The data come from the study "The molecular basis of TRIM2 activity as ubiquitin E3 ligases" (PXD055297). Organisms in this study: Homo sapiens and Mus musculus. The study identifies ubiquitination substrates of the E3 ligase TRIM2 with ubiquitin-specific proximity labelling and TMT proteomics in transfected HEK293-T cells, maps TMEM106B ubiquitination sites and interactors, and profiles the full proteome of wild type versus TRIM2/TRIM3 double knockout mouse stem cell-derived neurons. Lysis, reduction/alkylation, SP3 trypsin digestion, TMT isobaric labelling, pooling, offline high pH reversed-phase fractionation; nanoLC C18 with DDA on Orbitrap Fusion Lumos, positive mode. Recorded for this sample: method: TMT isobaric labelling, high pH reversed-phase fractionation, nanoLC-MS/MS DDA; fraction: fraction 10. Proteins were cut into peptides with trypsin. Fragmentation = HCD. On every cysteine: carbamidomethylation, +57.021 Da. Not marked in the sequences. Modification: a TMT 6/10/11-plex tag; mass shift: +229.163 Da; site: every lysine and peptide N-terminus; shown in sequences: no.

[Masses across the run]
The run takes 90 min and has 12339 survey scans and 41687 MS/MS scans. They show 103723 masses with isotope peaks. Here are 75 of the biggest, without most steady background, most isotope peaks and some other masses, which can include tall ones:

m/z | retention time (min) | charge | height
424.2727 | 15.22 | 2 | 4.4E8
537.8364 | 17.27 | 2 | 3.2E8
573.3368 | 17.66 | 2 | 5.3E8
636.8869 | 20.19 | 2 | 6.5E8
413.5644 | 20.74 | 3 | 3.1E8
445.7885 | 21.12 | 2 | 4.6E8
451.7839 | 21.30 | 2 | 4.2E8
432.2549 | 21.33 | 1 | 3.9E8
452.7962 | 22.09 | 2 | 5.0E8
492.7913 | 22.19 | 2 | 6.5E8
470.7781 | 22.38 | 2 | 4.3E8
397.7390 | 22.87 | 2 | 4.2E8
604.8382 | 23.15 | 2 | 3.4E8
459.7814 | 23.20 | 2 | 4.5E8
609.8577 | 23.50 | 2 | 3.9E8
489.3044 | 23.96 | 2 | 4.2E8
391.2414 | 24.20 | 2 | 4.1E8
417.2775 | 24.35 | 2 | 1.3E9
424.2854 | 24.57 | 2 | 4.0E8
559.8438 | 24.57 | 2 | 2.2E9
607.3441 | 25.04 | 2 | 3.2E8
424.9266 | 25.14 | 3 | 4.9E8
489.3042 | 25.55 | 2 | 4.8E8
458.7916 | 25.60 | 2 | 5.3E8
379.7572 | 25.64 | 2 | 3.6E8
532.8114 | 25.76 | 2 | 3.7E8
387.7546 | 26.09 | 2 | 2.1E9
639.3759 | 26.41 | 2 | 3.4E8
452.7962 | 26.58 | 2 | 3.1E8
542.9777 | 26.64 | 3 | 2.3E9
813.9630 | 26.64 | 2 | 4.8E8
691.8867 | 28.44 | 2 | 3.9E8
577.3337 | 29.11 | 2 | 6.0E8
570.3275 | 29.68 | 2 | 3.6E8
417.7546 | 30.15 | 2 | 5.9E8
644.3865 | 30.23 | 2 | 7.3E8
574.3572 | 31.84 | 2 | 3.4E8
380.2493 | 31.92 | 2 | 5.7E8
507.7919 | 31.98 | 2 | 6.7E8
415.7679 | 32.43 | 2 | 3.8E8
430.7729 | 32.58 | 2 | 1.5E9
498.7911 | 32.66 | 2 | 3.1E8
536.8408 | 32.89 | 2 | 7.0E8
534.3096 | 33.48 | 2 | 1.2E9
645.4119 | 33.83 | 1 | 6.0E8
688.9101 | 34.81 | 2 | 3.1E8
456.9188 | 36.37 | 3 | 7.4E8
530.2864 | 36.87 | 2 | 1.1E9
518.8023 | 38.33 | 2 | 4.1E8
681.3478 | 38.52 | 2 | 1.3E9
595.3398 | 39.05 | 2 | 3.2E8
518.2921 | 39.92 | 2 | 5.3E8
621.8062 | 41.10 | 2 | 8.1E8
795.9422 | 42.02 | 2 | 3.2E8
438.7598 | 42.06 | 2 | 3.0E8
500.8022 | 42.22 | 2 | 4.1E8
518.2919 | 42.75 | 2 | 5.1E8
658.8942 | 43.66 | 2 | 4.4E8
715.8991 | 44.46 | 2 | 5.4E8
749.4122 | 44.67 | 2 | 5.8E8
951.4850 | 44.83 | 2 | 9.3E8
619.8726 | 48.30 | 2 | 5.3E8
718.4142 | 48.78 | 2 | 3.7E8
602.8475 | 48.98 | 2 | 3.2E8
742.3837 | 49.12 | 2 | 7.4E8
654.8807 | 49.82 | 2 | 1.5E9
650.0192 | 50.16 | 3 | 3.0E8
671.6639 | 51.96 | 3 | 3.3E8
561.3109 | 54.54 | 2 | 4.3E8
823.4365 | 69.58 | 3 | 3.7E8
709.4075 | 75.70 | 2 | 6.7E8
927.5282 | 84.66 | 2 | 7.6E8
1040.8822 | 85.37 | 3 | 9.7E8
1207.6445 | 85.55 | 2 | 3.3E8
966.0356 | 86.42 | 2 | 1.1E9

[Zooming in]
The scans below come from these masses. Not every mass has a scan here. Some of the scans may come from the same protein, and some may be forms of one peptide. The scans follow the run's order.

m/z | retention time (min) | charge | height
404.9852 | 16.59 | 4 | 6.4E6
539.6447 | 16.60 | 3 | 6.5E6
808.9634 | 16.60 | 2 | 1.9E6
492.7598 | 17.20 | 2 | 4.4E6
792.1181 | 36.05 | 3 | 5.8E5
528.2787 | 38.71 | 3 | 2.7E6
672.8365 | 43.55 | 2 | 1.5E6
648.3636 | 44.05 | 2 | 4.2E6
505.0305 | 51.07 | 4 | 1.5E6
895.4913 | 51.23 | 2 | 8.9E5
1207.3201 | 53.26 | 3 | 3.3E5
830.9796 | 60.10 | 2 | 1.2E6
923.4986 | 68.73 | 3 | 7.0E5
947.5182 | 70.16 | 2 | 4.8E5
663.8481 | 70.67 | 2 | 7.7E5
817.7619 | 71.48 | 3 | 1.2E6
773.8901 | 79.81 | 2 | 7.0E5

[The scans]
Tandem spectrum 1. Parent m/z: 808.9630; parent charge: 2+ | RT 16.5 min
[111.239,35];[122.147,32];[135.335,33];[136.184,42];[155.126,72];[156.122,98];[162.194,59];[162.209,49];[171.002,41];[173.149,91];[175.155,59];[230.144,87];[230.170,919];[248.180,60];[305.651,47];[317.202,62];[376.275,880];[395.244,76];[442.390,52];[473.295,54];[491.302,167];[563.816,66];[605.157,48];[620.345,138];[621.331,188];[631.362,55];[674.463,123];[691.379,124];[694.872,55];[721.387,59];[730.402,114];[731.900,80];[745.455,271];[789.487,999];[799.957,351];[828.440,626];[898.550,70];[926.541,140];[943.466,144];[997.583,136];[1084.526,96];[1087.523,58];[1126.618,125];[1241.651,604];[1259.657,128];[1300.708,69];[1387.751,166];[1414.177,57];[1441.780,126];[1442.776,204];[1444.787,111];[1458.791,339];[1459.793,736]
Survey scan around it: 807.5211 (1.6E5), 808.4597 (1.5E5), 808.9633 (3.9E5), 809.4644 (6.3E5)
Best match: SKDHAEDK
Match confidence: 0.99
Close rivals: -
Fragment ions:
- tag ion, 230.170
- b1, 317.202
- y1, 376.275
- y2-H2O, 473.295
- y2, 491.302
- b6^2, 563.816
- y3, 620.345
- b7^2, 621.331
- b2, 674.463
- y4, 691.379
- b3, 789.487
- precursor-H2O^2, 799.957
- y5, 828.440
- a4, 898.550
- b4, 926.541
- y6, 943.466
- b5, 997.583
- b6, 1126.618
- b7, 1241.651

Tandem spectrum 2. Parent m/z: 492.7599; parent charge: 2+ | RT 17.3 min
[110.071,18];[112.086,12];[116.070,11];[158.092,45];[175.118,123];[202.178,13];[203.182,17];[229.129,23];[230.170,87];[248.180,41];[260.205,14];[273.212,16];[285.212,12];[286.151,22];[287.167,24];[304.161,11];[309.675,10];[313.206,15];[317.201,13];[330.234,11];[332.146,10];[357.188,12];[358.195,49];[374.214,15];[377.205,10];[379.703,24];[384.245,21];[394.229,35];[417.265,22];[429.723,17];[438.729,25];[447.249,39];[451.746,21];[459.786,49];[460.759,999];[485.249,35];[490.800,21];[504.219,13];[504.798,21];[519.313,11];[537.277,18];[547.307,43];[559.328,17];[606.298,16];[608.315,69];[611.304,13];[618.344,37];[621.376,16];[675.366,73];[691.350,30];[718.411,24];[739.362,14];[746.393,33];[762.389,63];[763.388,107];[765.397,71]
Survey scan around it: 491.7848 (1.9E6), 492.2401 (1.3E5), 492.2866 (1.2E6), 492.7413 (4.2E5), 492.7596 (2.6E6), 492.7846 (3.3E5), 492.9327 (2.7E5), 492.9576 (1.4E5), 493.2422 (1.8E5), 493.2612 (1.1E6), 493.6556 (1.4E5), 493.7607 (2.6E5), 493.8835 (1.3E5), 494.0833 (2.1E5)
Best match: M[Oxidation]AYAGAR
Match confidence: 0.85
Close rivals: -
Fragment ions:
- immonium R-NH3, 112.086
- y1-NH3, 158.092
- y1, 175.118
- y2-NH3, 229.129
- tag ion, 230.170
- y3-NH3, 286.151
- y4-NH3, 357.188
- y4, 374.214
- b1, 377.205
- b2-CH4SO, 384.245
- precursor-CH4SO^2, 460.759
- y5, 537.277
- b3-CH4SO, 547.307
- y6, 608.315
- b3, 611.304
- b4-CH4SO, 618.344
- b5-CH4SO, 675.366
- b5, 739.362

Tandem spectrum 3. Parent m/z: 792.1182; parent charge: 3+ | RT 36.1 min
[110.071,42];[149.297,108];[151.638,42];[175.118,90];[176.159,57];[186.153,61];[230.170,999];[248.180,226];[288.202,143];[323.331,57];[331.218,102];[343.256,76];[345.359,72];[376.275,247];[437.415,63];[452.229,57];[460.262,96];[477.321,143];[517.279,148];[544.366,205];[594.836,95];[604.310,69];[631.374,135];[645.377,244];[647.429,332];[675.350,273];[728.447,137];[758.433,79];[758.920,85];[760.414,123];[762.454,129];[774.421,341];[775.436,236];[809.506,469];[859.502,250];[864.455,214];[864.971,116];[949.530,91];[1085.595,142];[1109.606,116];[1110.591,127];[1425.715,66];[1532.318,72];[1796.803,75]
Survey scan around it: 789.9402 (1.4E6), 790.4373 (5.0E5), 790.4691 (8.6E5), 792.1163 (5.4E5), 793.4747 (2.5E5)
Best match: TEAATTAGKPEPN[Deamidated]AVTK
Match confidence: 0.98
Close rivals: -
Fragment ions:
- tag ion, 230.170
- b1, 331.218
- y1, 376.275
- b2, 460.262
- y2, 477.321
- b9^2, 645.377
- y4, 647.429
- b11^2, 758.433
- y5, 762.454
- y6, 859.502
- b13^2, 864.455
- b15^2, 949.530
- y8, 1085.595

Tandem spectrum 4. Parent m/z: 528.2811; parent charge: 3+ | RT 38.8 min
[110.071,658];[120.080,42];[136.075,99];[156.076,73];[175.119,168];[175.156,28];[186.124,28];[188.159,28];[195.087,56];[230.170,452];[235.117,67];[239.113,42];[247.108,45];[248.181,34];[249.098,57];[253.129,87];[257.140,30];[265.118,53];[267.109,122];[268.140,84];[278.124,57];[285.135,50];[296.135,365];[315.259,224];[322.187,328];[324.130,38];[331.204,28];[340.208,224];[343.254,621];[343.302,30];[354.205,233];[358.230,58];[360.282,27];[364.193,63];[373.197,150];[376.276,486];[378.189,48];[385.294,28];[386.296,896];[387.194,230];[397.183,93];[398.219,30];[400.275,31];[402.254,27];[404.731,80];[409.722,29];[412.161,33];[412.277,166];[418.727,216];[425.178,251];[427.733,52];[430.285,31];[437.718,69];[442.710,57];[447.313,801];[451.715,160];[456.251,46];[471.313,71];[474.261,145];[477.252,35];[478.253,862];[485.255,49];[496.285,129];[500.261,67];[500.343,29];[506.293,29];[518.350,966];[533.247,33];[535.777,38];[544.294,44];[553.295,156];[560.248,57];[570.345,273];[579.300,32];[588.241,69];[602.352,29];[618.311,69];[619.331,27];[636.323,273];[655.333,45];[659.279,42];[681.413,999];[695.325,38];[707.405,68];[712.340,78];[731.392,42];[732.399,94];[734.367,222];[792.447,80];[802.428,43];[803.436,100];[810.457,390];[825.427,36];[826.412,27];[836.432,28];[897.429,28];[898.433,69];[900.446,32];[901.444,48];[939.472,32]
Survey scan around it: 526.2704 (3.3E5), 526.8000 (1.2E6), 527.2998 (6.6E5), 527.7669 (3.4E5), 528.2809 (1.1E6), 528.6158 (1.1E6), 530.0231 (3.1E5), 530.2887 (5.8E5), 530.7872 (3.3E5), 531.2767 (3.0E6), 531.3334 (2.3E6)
Best match: none found

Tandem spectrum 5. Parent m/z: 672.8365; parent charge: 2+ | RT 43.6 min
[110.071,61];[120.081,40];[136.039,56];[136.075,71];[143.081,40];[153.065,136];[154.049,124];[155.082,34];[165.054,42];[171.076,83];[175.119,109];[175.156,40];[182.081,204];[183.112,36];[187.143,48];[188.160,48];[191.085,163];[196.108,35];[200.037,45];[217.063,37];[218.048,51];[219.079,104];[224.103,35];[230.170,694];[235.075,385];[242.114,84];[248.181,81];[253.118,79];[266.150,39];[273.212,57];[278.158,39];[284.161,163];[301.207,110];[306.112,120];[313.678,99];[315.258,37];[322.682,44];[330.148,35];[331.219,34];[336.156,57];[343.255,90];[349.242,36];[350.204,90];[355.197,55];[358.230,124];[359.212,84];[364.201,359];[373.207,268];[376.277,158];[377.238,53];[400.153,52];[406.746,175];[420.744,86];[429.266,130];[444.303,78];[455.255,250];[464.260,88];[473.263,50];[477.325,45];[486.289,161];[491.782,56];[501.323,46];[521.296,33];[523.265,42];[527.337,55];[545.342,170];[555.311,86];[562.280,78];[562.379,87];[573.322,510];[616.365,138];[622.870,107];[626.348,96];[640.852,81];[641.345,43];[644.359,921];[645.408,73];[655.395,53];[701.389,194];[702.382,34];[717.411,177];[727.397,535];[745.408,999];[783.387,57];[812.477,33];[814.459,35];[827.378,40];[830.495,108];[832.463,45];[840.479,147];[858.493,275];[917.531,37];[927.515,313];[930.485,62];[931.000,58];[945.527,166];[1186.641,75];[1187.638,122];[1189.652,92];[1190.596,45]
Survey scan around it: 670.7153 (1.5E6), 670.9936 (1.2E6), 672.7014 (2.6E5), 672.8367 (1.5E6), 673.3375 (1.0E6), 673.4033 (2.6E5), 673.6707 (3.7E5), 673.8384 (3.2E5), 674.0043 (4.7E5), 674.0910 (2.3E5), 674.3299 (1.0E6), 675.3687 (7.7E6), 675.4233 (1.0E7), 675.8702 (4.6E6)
Best match: AGAGSATLSM[Oxidation]AY
Match confidence: 0.99
Close rivals: -
Fragment ions:
- immonium Y, 136.075
- y1, 182.081
- internal M[Oxidation]A-CO, 191.085
- internal SM[Oxidation]-H2O, 217.063
- internal M[Oxidation]A, 219.079
- tag ion, 230.170
- internal SM[Oxidation], 235.075
- y2, 253.118
- a1, 273.212
- b1, 301.207
- internal SM[Oxidation]A, 306.112
- y3-CH4SO, 336.156
- b2, 358.230
- internal SATL, 373.207
- y3, 400.153
- b3, 429.266
- b4, 486.289
- b5-H2O, 555.311
- b5, 573.322
- a6, 616.365
- b6-H2O, 626.348
- b6, 644.359
- a7, 717.411
- b7-H2O, 727.397
- b7, 745.408
- a8, 830.495
- b8-H2O, 840.479
- b8, 858.493
- a9, 917.531
- b9-H2O, 927.515
- b9, 945.527

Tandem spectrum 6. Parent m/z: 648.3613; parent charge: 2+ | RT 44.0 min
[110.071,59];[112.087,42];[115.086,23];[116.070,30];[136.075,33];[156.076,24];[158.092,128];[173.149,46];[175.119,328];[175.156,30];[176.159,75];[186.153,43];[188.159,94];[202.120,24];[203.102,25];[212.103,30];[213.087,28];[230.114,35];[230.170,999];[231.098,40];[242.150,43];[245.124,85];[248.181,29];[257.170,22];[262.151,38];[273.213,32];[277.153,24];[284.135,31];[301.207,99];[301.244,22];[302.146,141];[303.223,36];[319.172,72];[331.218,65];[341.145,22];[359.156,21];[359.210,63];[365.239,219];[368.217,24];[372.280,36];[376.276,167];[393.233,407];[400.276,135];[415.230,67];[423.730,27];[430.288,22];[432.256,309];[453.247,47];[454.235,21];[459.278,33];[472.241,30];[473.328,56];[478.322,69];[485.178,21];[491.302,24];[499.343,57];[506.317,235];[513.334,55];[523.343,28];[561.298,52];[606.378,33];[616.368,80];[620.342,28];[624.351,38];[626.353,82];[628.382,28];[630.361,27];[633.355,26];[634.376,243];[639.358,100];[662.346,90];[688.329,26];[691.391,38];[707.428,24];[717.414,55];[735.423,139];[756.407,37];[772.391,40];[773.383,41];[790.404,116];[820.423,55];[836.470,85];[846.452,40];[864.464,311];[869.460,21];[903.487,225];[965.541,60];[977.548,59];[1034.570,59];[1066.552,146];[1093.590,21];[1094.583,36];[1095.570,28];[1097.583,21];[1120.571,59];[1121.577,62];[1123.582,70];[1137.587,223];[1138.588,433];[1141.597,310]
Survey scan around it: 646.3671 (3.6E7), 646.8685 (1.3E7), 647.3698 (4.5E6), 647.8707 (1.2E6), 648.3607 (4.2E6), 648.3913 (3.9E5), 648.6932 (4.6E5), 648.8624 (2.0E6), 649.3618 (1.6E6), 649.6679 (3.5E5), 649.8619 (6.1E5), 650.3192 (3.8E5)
Best match: YIQTELGSR
Match confidence: 0.99
Close rivals: -
Fragment ions:
- immonium R-NH3, 112.087
- immonium Y, 136.075
- y1-NH3, 158.092
- y1, 175.119
- internal QT-CO, 202.120
- internal TE-CO, 203.102
- internal QT-H2O, 212.103
- internal TE-H2O, 213.087
- internal QT, 230.114
- tag ion, 230.170
- internal TE, 231.098
- internal IQ, 242.150
- y2-NH3, 245.124
- y2, 262.151
- y3-NH3, 302.146
- y3, 319.172
- internal QTE-H2O, 341.145
- internal QTE, 359.156
- a1, 365.239
- b1, 393.233
- y4-NH3, 415.230
- y4, 432.256
- internal IQTE, 472.241
- a2, 478.322
- b2, 506.317
- y5, 561.298
- a3, 606.378
- b3-H2O, 616.368
- b3, 634.376
- precursor-H2O^2, 639.358
- y6, 662.346
- a4, 707.428
- b4-H2O, 717.414
- b4, 735.423
- y7-H2O, 772.391
- y7-NH3, 773.383
- y7, 790.404
- a5, 836.470
- b5-H2O, 846.452
- b5, 864.464
- y8, 903.487
- b6, 977.548
- b7, 1034.570

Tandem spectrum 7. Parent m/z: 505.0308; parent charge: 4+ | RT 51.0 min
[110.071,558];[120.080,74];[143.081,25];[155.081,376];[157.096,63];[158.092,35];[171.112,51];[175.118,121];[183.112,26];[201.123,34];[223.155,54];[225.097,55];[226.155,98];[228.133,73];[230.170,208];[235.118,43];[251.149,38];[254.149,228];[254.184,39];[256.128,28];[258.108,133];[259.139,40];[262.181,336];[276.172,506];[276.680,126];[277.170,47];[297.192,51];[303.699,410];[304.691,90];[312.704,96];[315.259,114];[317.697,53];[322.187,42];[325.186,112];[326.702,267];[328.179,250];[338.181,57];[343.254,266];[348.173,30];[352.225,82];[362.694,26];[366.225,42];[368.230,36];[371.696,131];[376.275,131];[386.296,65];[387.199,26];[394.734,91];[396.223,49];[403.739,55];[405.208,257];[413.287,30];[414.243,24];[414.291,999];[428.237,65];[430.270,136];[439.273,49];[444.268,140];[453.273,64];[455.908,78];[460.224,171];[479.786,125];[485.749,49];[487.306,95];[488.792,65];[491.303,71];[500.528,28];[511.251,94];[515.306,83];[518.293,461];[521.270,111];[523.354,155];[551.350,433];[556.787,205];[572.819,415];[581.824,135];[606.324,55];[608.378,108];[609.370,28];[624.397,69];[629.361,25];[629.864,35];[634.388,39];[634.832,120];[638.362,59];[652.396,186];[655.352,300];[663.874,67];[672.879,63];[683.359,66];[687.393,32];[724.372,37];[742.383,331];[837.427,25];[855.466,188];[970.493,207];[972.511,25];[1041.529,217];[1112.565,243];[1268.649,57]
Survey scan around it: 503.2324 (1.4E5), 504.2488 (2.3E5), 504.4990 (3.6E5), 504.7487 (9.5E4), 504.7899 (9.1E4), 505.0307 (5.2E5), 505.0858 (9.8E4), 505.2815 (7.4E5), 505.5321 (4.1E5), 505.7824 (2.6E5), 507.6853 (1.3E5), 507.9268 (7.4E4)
Best match: IAHTPGVAADLSHIETR
Match confidence: 0.99
Close rivals: -
Fragment ions:
- immonium H, 110.071
- internal AA, 143.081
- internal PG, 155.081
- internal GV, 157.096
- y1-NH3, 158.092
- internal VA, 171.112
- y1, 175.118
- internal LS-H2O, 183.112
- internal LS, 201.123
- internal HI-CO, 223.155
- internal SH, 225.097
- internal GVA, 228.133
- tag ion, 230.170
- internal HI, 251.149
- internal PGV, 254.149
- internal TPG, 256.128
- internal AAD, 258.108
- y2-NH3, 259.139
- a1, 315.259
- b4-H2O^2, 317.697
- internal PGVA, 325.186
- b4^2, 326.702
- y5^2, 328.179
- internal LSH, 338.181
- b1, 343.254
- y6-H2O^2, 362.694
- b5-H2O^2, 366.225
- y6^2, 371.696
- a2, 386.296
- y3-H2O, 387.199
- b6-H2O^2, 394.734
- internal PGVAA, 396.223
- b6^2, 403.739
- y3, 405.208
- b2, 414.291
- y7^2, 428.237
- b7-H2O^2, 444.268
- b7^2, 453.273
- y13^3, 455.908
- b8-H2O^2, 479.786
- y8^2, 485.749
- b8^2, 488.792
- precursor-H2O^4, 500.528
- internal PGVAAD, 511.251
- b9-H2O^2, 515.306
- y4, 518.293
- y9^2, 521.270
- a3, 523.354
- b3, 551.350
- y10^2, 556.787
- b10-H2O^2, 572.819
- b10^2, 581.824
- y11^2, 606.324
- b11-H2O^2, 629.361
- b11-H2O^2 M+1, 629.864
- b4-H2O, 634.388
- y12^2, 634.832
- b11^2, 638.362
- b4, 652.396
- y5, 655.352
- b12-H2O^2, 672.879
- y13^2, 683.359
- y6-H2O, 724.372
- y6, 742.383
- y7, 855.466
- y8, 970.493
- y9, 1041.529
- y10, 1112.565
- y12, 1268.649

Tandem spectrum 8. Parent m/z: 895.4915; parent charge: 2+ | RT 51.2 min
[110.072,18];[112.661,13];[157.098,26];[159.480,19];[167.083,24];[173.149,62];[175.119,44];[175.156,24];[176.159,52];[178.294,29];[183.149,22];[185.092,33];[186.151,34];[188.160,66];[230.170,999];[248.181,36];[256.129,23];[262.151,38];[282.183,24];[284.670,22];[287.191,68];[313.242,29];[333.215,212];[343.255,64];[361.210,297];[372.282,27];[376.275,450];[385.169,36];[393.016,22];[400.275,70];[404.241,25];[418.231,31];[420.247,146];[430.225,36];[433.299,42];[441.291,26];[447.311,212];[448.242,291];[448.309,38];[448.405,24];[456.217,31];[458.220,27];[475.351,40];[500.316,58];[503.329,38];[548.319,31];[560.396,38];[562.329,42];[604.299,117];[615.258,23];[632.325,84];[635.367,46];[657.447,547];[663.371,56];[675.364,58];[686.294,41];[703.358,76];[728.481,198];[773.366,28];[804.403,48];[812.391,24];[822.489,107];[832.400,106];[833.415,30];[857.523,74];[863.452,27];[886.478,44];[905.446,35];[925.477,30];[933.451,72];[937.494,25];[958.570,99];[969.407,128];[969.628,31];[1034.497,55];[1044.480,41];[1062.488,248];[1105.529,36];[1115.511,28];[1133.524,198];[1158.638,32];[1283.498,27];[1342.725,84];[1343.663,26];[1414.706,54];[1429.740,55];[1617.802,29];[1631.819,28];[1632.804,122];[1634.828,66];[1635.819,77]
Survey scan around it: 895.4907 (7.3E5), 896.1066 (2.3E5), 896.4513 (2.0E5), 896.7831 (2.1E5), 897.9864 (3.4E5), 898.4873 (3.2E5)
Best match: MSPSAETEAPLAK
Match confidence: 0.99
Close rivals: -
Fragment ions:
- internal SP-CO, 157.098
- internal SP, 185.092
- tag ion, 230.170
- internal PSA, 256.129
- a1, 333.215
- b1, 361.210
- y1, 376.275
- internal PSAE, 385.169
- a2, 420.247
- b2-H2O, 430.225
- y2, 447.311
- b2, 448.242
- y3, 560.396
- internal PSAETE, 615.258
- b4, 632.325
- y4, 657.447
- a5, 675.364
- b5, 703.358
- y5, 728.481
- a6, 804.403
- b6, 832.400
- y6, 857.523
- precursor-H2O^2, 886.478
- b7, 933.451
- y7, 958.570
- a8, 1034.497
- b8-H2O, 1044.480
- b8, 1062.488
- a9, 1105.529
- b9-H2O, 1115.511
- b9, 1133.524
- y9, 1158.638
- y11, 1342.725
- b11, 1343.663
- b12, 1414.706
- y12, 1429.740

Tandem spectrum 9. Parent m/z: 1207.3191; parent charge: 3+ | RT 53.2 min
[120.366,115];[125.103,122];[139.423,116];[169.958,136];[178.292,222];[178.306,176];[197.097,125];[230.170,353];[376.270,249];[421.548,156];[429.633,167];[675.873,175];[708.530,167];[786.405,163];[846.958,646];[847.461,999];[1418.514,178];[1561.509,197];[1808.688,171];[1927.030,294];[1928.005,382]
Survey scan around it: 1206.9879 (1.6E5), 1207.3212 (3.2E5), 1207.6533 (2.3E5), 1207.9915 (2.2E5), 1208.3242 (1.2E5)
Best match: not identified

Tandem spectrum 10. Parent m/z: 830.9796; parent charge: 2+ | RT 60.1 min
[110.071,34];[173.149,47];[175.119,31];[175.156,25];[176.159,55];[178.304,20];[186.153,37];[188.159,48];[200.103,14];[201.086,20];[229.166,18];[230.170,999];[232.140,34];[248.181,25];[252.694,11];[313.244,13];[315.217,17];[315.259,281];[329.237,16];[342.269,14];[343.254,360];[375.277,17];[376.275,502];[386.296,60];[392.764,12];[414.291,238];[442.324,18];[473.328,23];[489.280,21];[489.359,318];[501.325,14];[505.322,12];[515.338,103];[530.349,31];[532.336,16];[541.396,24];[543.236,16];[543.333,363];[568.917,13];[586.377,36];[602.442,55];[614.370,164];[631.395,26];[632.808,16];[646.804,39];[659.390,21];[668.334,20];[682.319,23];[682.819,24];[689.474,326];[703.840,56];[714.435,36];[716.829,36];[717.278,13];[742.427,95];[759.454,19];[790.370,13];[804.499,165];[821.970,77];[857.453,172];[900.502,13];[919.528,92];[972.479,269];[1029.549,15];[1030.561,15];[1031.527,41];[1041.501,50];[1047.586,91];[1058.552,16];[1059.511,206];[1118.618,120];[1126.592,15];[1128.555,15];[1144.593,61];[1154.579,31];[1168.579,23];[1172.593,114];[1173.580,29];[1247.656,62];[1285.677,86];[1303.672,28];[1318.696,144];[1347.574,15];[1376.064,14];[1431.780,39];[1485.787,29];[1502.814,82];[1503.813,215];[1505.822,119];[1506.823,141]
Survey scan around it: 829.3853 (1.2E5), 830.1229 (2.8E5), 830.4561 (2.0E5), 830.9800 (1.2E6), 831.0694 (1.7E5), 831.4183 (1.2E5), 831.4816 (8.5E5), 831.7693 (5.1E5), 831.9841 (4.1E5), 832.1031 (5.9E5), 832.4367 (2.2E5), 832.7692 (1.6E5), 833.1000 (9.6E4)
Best match: LAEAQDDSILK
Match confidence: 0.99
Close rivals: -
Fragment ions:
- internal AQ, 200.103
- internal AE, 201.086
- tag ion, 230.170
- a1, 315.259
- b1, 343.254
- y1, 376.275
- a2, 386.296
- b2, 414.291
- y2, 489.359
- a3, 515.338
- b3, 543.333
- a4, 586.377
- y3, 602.442
- b4, 614.370
- y4, 689.474
- a5, 714.435
- b5, 742.427
- y5, 804.499
- precursor-H2O^2, 821.970
- b6, 857.453
- y6, 919.528
- b7, 972.479
- y7-NH3, 1030.561
- b8-H2O, 1041.501
- y7, 1047.586
- b8, 1059.511
- y8, 1118.618
- b9-H2O, 1154.579
- b9, 1172.593
- y9, 1247.656
- b10, 1285.677
- y10, 1318.696

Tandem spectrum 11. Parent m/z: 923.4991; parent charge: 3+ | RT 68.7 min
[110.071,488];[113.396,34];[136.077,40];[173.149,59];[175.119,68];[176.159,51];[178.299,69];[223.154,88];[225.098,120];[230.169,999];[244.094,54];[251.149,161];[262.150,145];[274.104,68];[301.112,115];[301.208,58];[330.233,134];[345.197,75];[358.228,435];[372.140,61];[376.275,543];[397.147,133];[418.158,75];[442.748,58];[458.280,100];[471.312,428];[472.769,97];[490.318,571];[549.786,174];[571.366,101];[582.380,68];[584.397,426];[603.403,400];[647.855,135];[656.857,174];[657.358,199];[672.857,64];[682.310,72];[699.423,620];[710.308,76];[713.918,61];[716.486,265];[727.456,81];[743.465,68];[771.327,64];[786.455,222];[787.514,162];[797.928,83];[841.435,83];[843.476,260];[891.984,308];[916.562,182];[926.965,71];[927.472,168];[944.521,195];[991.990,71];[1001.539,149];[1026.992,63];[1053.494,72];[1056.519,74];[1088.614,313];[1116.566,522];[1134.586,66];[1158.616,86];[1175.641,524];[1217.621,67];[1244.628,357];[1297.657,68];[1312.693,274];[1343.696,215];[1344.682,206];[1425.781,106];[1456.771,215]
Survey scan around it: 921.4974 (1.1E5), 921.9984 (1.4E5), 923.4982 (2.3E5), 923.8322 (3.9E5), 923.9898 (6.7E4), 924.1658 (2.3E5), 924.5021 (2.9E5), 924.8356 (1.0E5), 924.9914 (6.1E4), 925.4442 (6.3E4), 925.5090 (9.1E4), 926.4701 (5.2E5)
Best match: QIIDSGTGDQVLHSGDEALLNK
Match confidence: 0.99
Close rivals: -
Fragment ions:
- immonium H, 110.071
- internal LH-CO, 223.154
- internal HS, 225.098
- tag ion, 230.169
- internal DQ, 244.094
- internal LH, 251.149
- internal TGD, 274.104
- internal GDQ, 301.112
- a1, 330.233
- b1, 358.228
- y1, 376.275
- internal HSGD, 397.147
- b2, 471.312
- y2, 490.318
- b3, 584.397
- y3, 603.403
- y10-H2O^2, 647.855
- y10^2, 656.857
- y10^2 M+1, 657.358
- b4, 699.423
- y4, 716.486
- b5, 786.455
- y5, 787.514
- b6, 843.476
- y6, 916.562
- b16^2, 926.965
- b7, 944.521
- b8, 1001.539
- b18^2, 1026.992
- y8, 1088.614
- b9, 1116.566
- y9-NH3, 1158.616
- y9, 1175.641
- b10, 1244.628
- y10, 1312.693
- b11, 1343.696
- y11, 1425.781
- b12, 1456.771

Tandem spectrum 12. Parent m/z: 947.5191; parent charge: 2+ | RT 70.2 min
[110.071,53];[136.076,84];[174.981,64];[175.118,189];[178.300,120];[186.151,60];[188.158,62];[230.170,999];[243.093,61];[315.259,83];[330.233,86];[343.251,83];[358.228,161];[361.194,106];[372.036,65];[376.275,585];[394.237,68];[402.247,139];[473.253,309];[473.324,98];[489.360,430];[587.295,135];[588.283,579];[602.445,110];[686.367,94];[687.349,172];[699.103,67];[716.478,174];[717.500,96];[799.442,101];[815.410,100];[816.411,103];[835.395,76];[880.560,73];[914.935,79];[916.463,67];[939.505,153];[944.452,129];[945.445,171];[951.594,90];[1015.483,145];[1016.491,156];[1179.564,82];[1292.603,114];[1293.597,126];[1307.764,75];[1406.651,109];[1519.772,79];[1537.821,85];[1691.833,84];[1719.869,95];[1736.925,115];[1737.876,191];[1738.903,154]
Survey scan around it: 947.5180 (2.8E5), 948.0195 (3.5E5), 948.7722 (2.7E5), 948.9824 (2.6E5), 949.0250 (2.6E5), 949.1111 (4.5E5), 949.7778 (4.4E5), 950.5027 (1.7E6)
Best match: QDDVQEAYNLIK
Match confidence: 0.99
Close rivals: -
Fragment ions:
- immonium Y, 136.076
- tag ion, 230.170
- a1, 330.233
- b1, 358.228
- y1, 376.275
- b2, 473.253
- y2, 489.360
- b3, 588.283
- y3, 602.445
- b4, 687.349
- y4, 716.478
- b5, 815.410
- b5 M+1, 816.411
- b6, 944.452
- b7, 1015.483
- b7 M+1, 1016.491
- b9, 1292.603
- b9 M+1, 1293.597
- y11-NH3, 1519.772

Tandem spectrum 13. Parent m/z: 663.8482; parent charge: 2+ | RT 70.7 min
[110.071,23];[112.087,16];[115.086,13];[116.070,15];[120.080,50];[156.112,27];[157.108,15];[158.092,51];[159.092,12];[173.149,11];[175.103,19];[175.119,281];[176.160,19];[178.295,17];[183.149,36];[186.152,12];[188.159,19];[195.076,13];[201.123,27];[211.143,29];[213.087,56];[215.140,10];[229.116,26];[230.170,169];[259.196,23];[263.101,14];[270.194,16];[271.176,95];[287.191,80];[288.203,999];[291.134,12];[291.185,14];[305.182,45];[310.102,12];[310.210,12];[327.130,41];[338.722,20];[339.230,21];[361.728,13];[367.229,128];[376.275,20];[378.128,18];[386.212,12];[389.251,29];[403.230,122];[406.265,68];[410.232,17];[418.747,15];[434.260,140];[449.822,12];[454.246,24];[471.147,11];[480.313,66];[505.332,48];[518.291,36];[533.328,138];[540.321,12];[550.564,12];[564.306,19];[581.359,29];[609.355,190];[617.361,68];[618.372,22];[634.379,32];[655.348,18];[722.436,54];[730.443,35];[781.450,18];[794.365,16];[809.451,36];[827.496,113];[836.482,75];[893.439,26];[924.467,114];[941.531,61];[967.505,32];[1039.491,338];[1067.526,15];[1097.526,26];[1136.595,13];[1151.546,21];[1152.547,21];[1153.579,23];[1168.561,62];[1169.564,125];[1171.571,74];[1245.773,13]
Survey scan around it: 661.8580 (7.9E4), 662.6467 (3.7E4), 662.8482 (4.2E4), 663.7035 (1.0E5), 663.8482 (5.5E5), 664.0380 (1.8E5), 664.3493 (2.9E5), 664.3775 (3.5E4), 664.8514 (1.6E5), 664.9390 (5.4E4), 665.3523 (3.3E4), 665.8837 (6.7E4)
Best match: GFVEFDDLR
Match confidence: 0.99
Close rivals: -
Fragment ions:
- immonium R-NH3, 112.087
- immonium F, 120.080
- y1-H2O, 157.108
- y1-NH3, 158.092
- y1, 175.119
- internal VE-CO, 201.123
- internal VE, 229.116
- tag ion, 230.170
- a1, 259.196
- internal FD, 263.101
- y2-H2O, 270.194
- y2-NH3, 271.176
- b1, 287.191
- y2, 288.203
- internal FDD, 378.128
- y3, 403.230
- a2, 406.265
- b2, 434.260
- a3, 505.332
- b3, 533.328
- y6, 794.365
- y7, 893.439
- b6, 924.467
- b7, 1039.491

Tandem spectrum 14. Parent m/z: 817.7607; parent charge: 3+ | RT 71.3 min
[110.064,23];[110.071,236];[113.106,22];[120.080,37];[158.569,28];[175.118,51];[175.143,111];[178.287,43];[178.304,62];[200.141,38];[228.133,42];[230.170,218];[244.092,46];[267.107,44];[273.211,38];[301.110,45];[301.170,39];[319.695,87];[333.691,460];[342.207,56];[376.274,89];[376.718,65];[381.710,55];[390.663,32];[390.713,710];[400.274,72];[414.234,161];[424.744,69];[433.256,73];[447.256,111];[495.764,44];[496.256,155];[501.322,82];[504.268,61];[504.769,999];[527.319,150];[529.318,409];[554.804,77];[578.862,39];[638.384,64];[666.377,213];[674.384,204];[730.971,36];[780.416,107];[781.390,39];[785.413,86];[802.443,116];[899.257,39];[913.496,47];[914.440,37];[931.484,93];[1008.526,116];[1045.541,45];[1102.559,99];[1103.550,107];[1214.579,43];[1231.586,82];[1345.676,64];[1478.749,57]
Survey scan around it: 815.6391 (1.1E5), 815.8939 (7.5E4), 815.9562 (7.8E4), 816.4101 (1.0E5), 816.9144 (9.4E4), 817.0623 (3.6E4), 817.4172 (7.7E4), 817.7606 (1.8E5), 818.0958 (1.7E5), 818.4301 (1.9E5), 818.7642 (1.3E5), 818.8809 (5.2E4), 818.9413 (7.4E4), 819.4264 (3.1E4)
Best match: unidentified

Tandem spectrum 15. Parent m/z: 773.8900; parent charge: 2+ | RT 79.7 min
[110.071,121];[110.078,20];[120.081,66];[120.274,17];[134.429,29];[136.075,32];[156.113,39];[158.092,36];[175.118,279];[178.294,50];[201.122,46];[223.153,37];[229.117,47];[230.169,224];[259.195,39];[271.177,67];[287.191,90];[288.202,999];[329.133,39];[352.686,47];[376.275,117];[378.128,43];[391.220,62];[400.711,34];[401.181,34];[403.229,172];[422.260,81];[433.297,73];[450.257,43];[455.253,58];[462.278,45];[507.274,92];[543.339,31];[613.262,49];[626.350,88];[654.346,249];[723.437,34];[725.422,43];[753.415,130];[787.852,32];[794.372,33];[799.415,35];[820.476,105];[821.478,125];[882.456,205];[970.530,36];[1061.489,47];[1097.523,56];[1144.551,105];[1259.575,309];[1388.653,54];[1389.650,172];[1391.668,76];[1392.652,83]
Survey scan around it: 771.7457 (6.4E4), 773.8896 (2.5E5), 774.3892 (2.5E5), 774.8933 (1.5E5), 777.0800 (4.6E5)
Against scan 13, this peptide measures about 220.08 Da heavier. Recurring here: that scan's b1, y1, y2, y3 and y6. Shifted by that mass: that scan's b2 to 654.346 (b4 here), b3 to 753.415 (b5 here), b6 to 1144.551 (b8 here), b7 to 1259.575 (b9 here).
Best match: GYGFVEFDDLR
Match confidence: 0.99
Close rivals: -
Fragment ions:
- immonium F, 120.081
- immonium Y, 136.075
- y1-NH3, 158.092
- y1, 175.118
- internal VE-CO, 201.122
- internal VE, 229.117
- tag ion, 230.169
- a1, 259.195
- y2-NH3, 271.177
- b1, 287.191
- y2, 288.202
- internal FDD, 378.128
- y3, 403.229
- a2, 422.260
- b2, 450.257
- b3, 507.274
- a4, 626.350
- b4, 654.346
- a5, 725.422
- b5, 753.415
- y6, 794.372
- b6, 882.456
- y9, 1097.523
- b8, 1144.551
- b9, 1259.575

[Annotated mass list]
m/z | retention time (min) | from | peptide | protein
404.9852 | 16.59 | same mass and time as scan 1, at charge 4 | SKDHAEDK | Srsf4
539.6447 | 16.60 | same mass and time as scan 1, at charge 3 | SKDHAEDK | Srsf4
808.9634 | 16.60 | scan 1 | SKDHAEDK | Srsf4
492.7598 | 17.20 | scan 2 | M[Oxidation]AYAGAR | Mdh2
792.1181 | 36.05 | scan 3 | TEAATTAGKPEPN[Deamidated]AVTK | Map4
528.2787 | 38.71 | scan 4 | unknown | -
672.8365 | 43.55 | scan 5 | AGAGSATLSM[Oxidation]AY | Mdh2
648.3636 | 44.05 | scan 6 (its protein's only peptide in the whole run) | YIQTELGSR | CHPF2 (rests on one peptide)
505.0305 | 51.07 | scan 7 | IAHTPGVAADLSHIETR | Mdh2
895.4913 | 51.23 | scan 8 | MSPSAETEAPLAK | Map4
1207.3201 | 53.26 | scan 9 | unknown | -
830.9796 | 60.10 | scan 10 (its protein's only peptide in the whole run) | LAEAQDDSILK | Atp5me (rests on one peptide)
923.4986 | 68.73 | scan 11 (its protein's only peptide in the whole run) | QIIDSGTGDQVLHSGDEALLNK | Uncharacterized protein C3orf38 homolog (Q3TTL0) (rests on one peptide)
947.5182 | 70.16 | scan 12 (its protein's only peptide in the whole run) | QDDVQEAYNLIK | Ift56 (rests on one peptide)
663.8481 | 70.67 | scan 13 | GFVEFDDLR | Srsf4
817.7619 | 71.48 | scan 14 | unknown | -
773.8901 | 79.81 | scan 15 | GYGFVEFDDLR | Srsf4

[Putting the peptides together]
- Scans 1, 13 and 15: 3 peptides of Serine/arginine-rich splicing factor 4 (Srsf4, Q8VE97). These scans cover residues 36-46 and 270-277 of its 489 residues.
- Scans 2, 5 and 7: 3 peptides of Malate dehydrogenase, mitochondrial (Mdh2, P08249). These scans cover residues 58-74 and 242-257 of its 338 residues.
- Scans 3 and 8: 2 peptides of Microtubule-associated protein 4 (Map4, P27546). These scans cover residues 516-528 and 933-949 of its 1125 residues.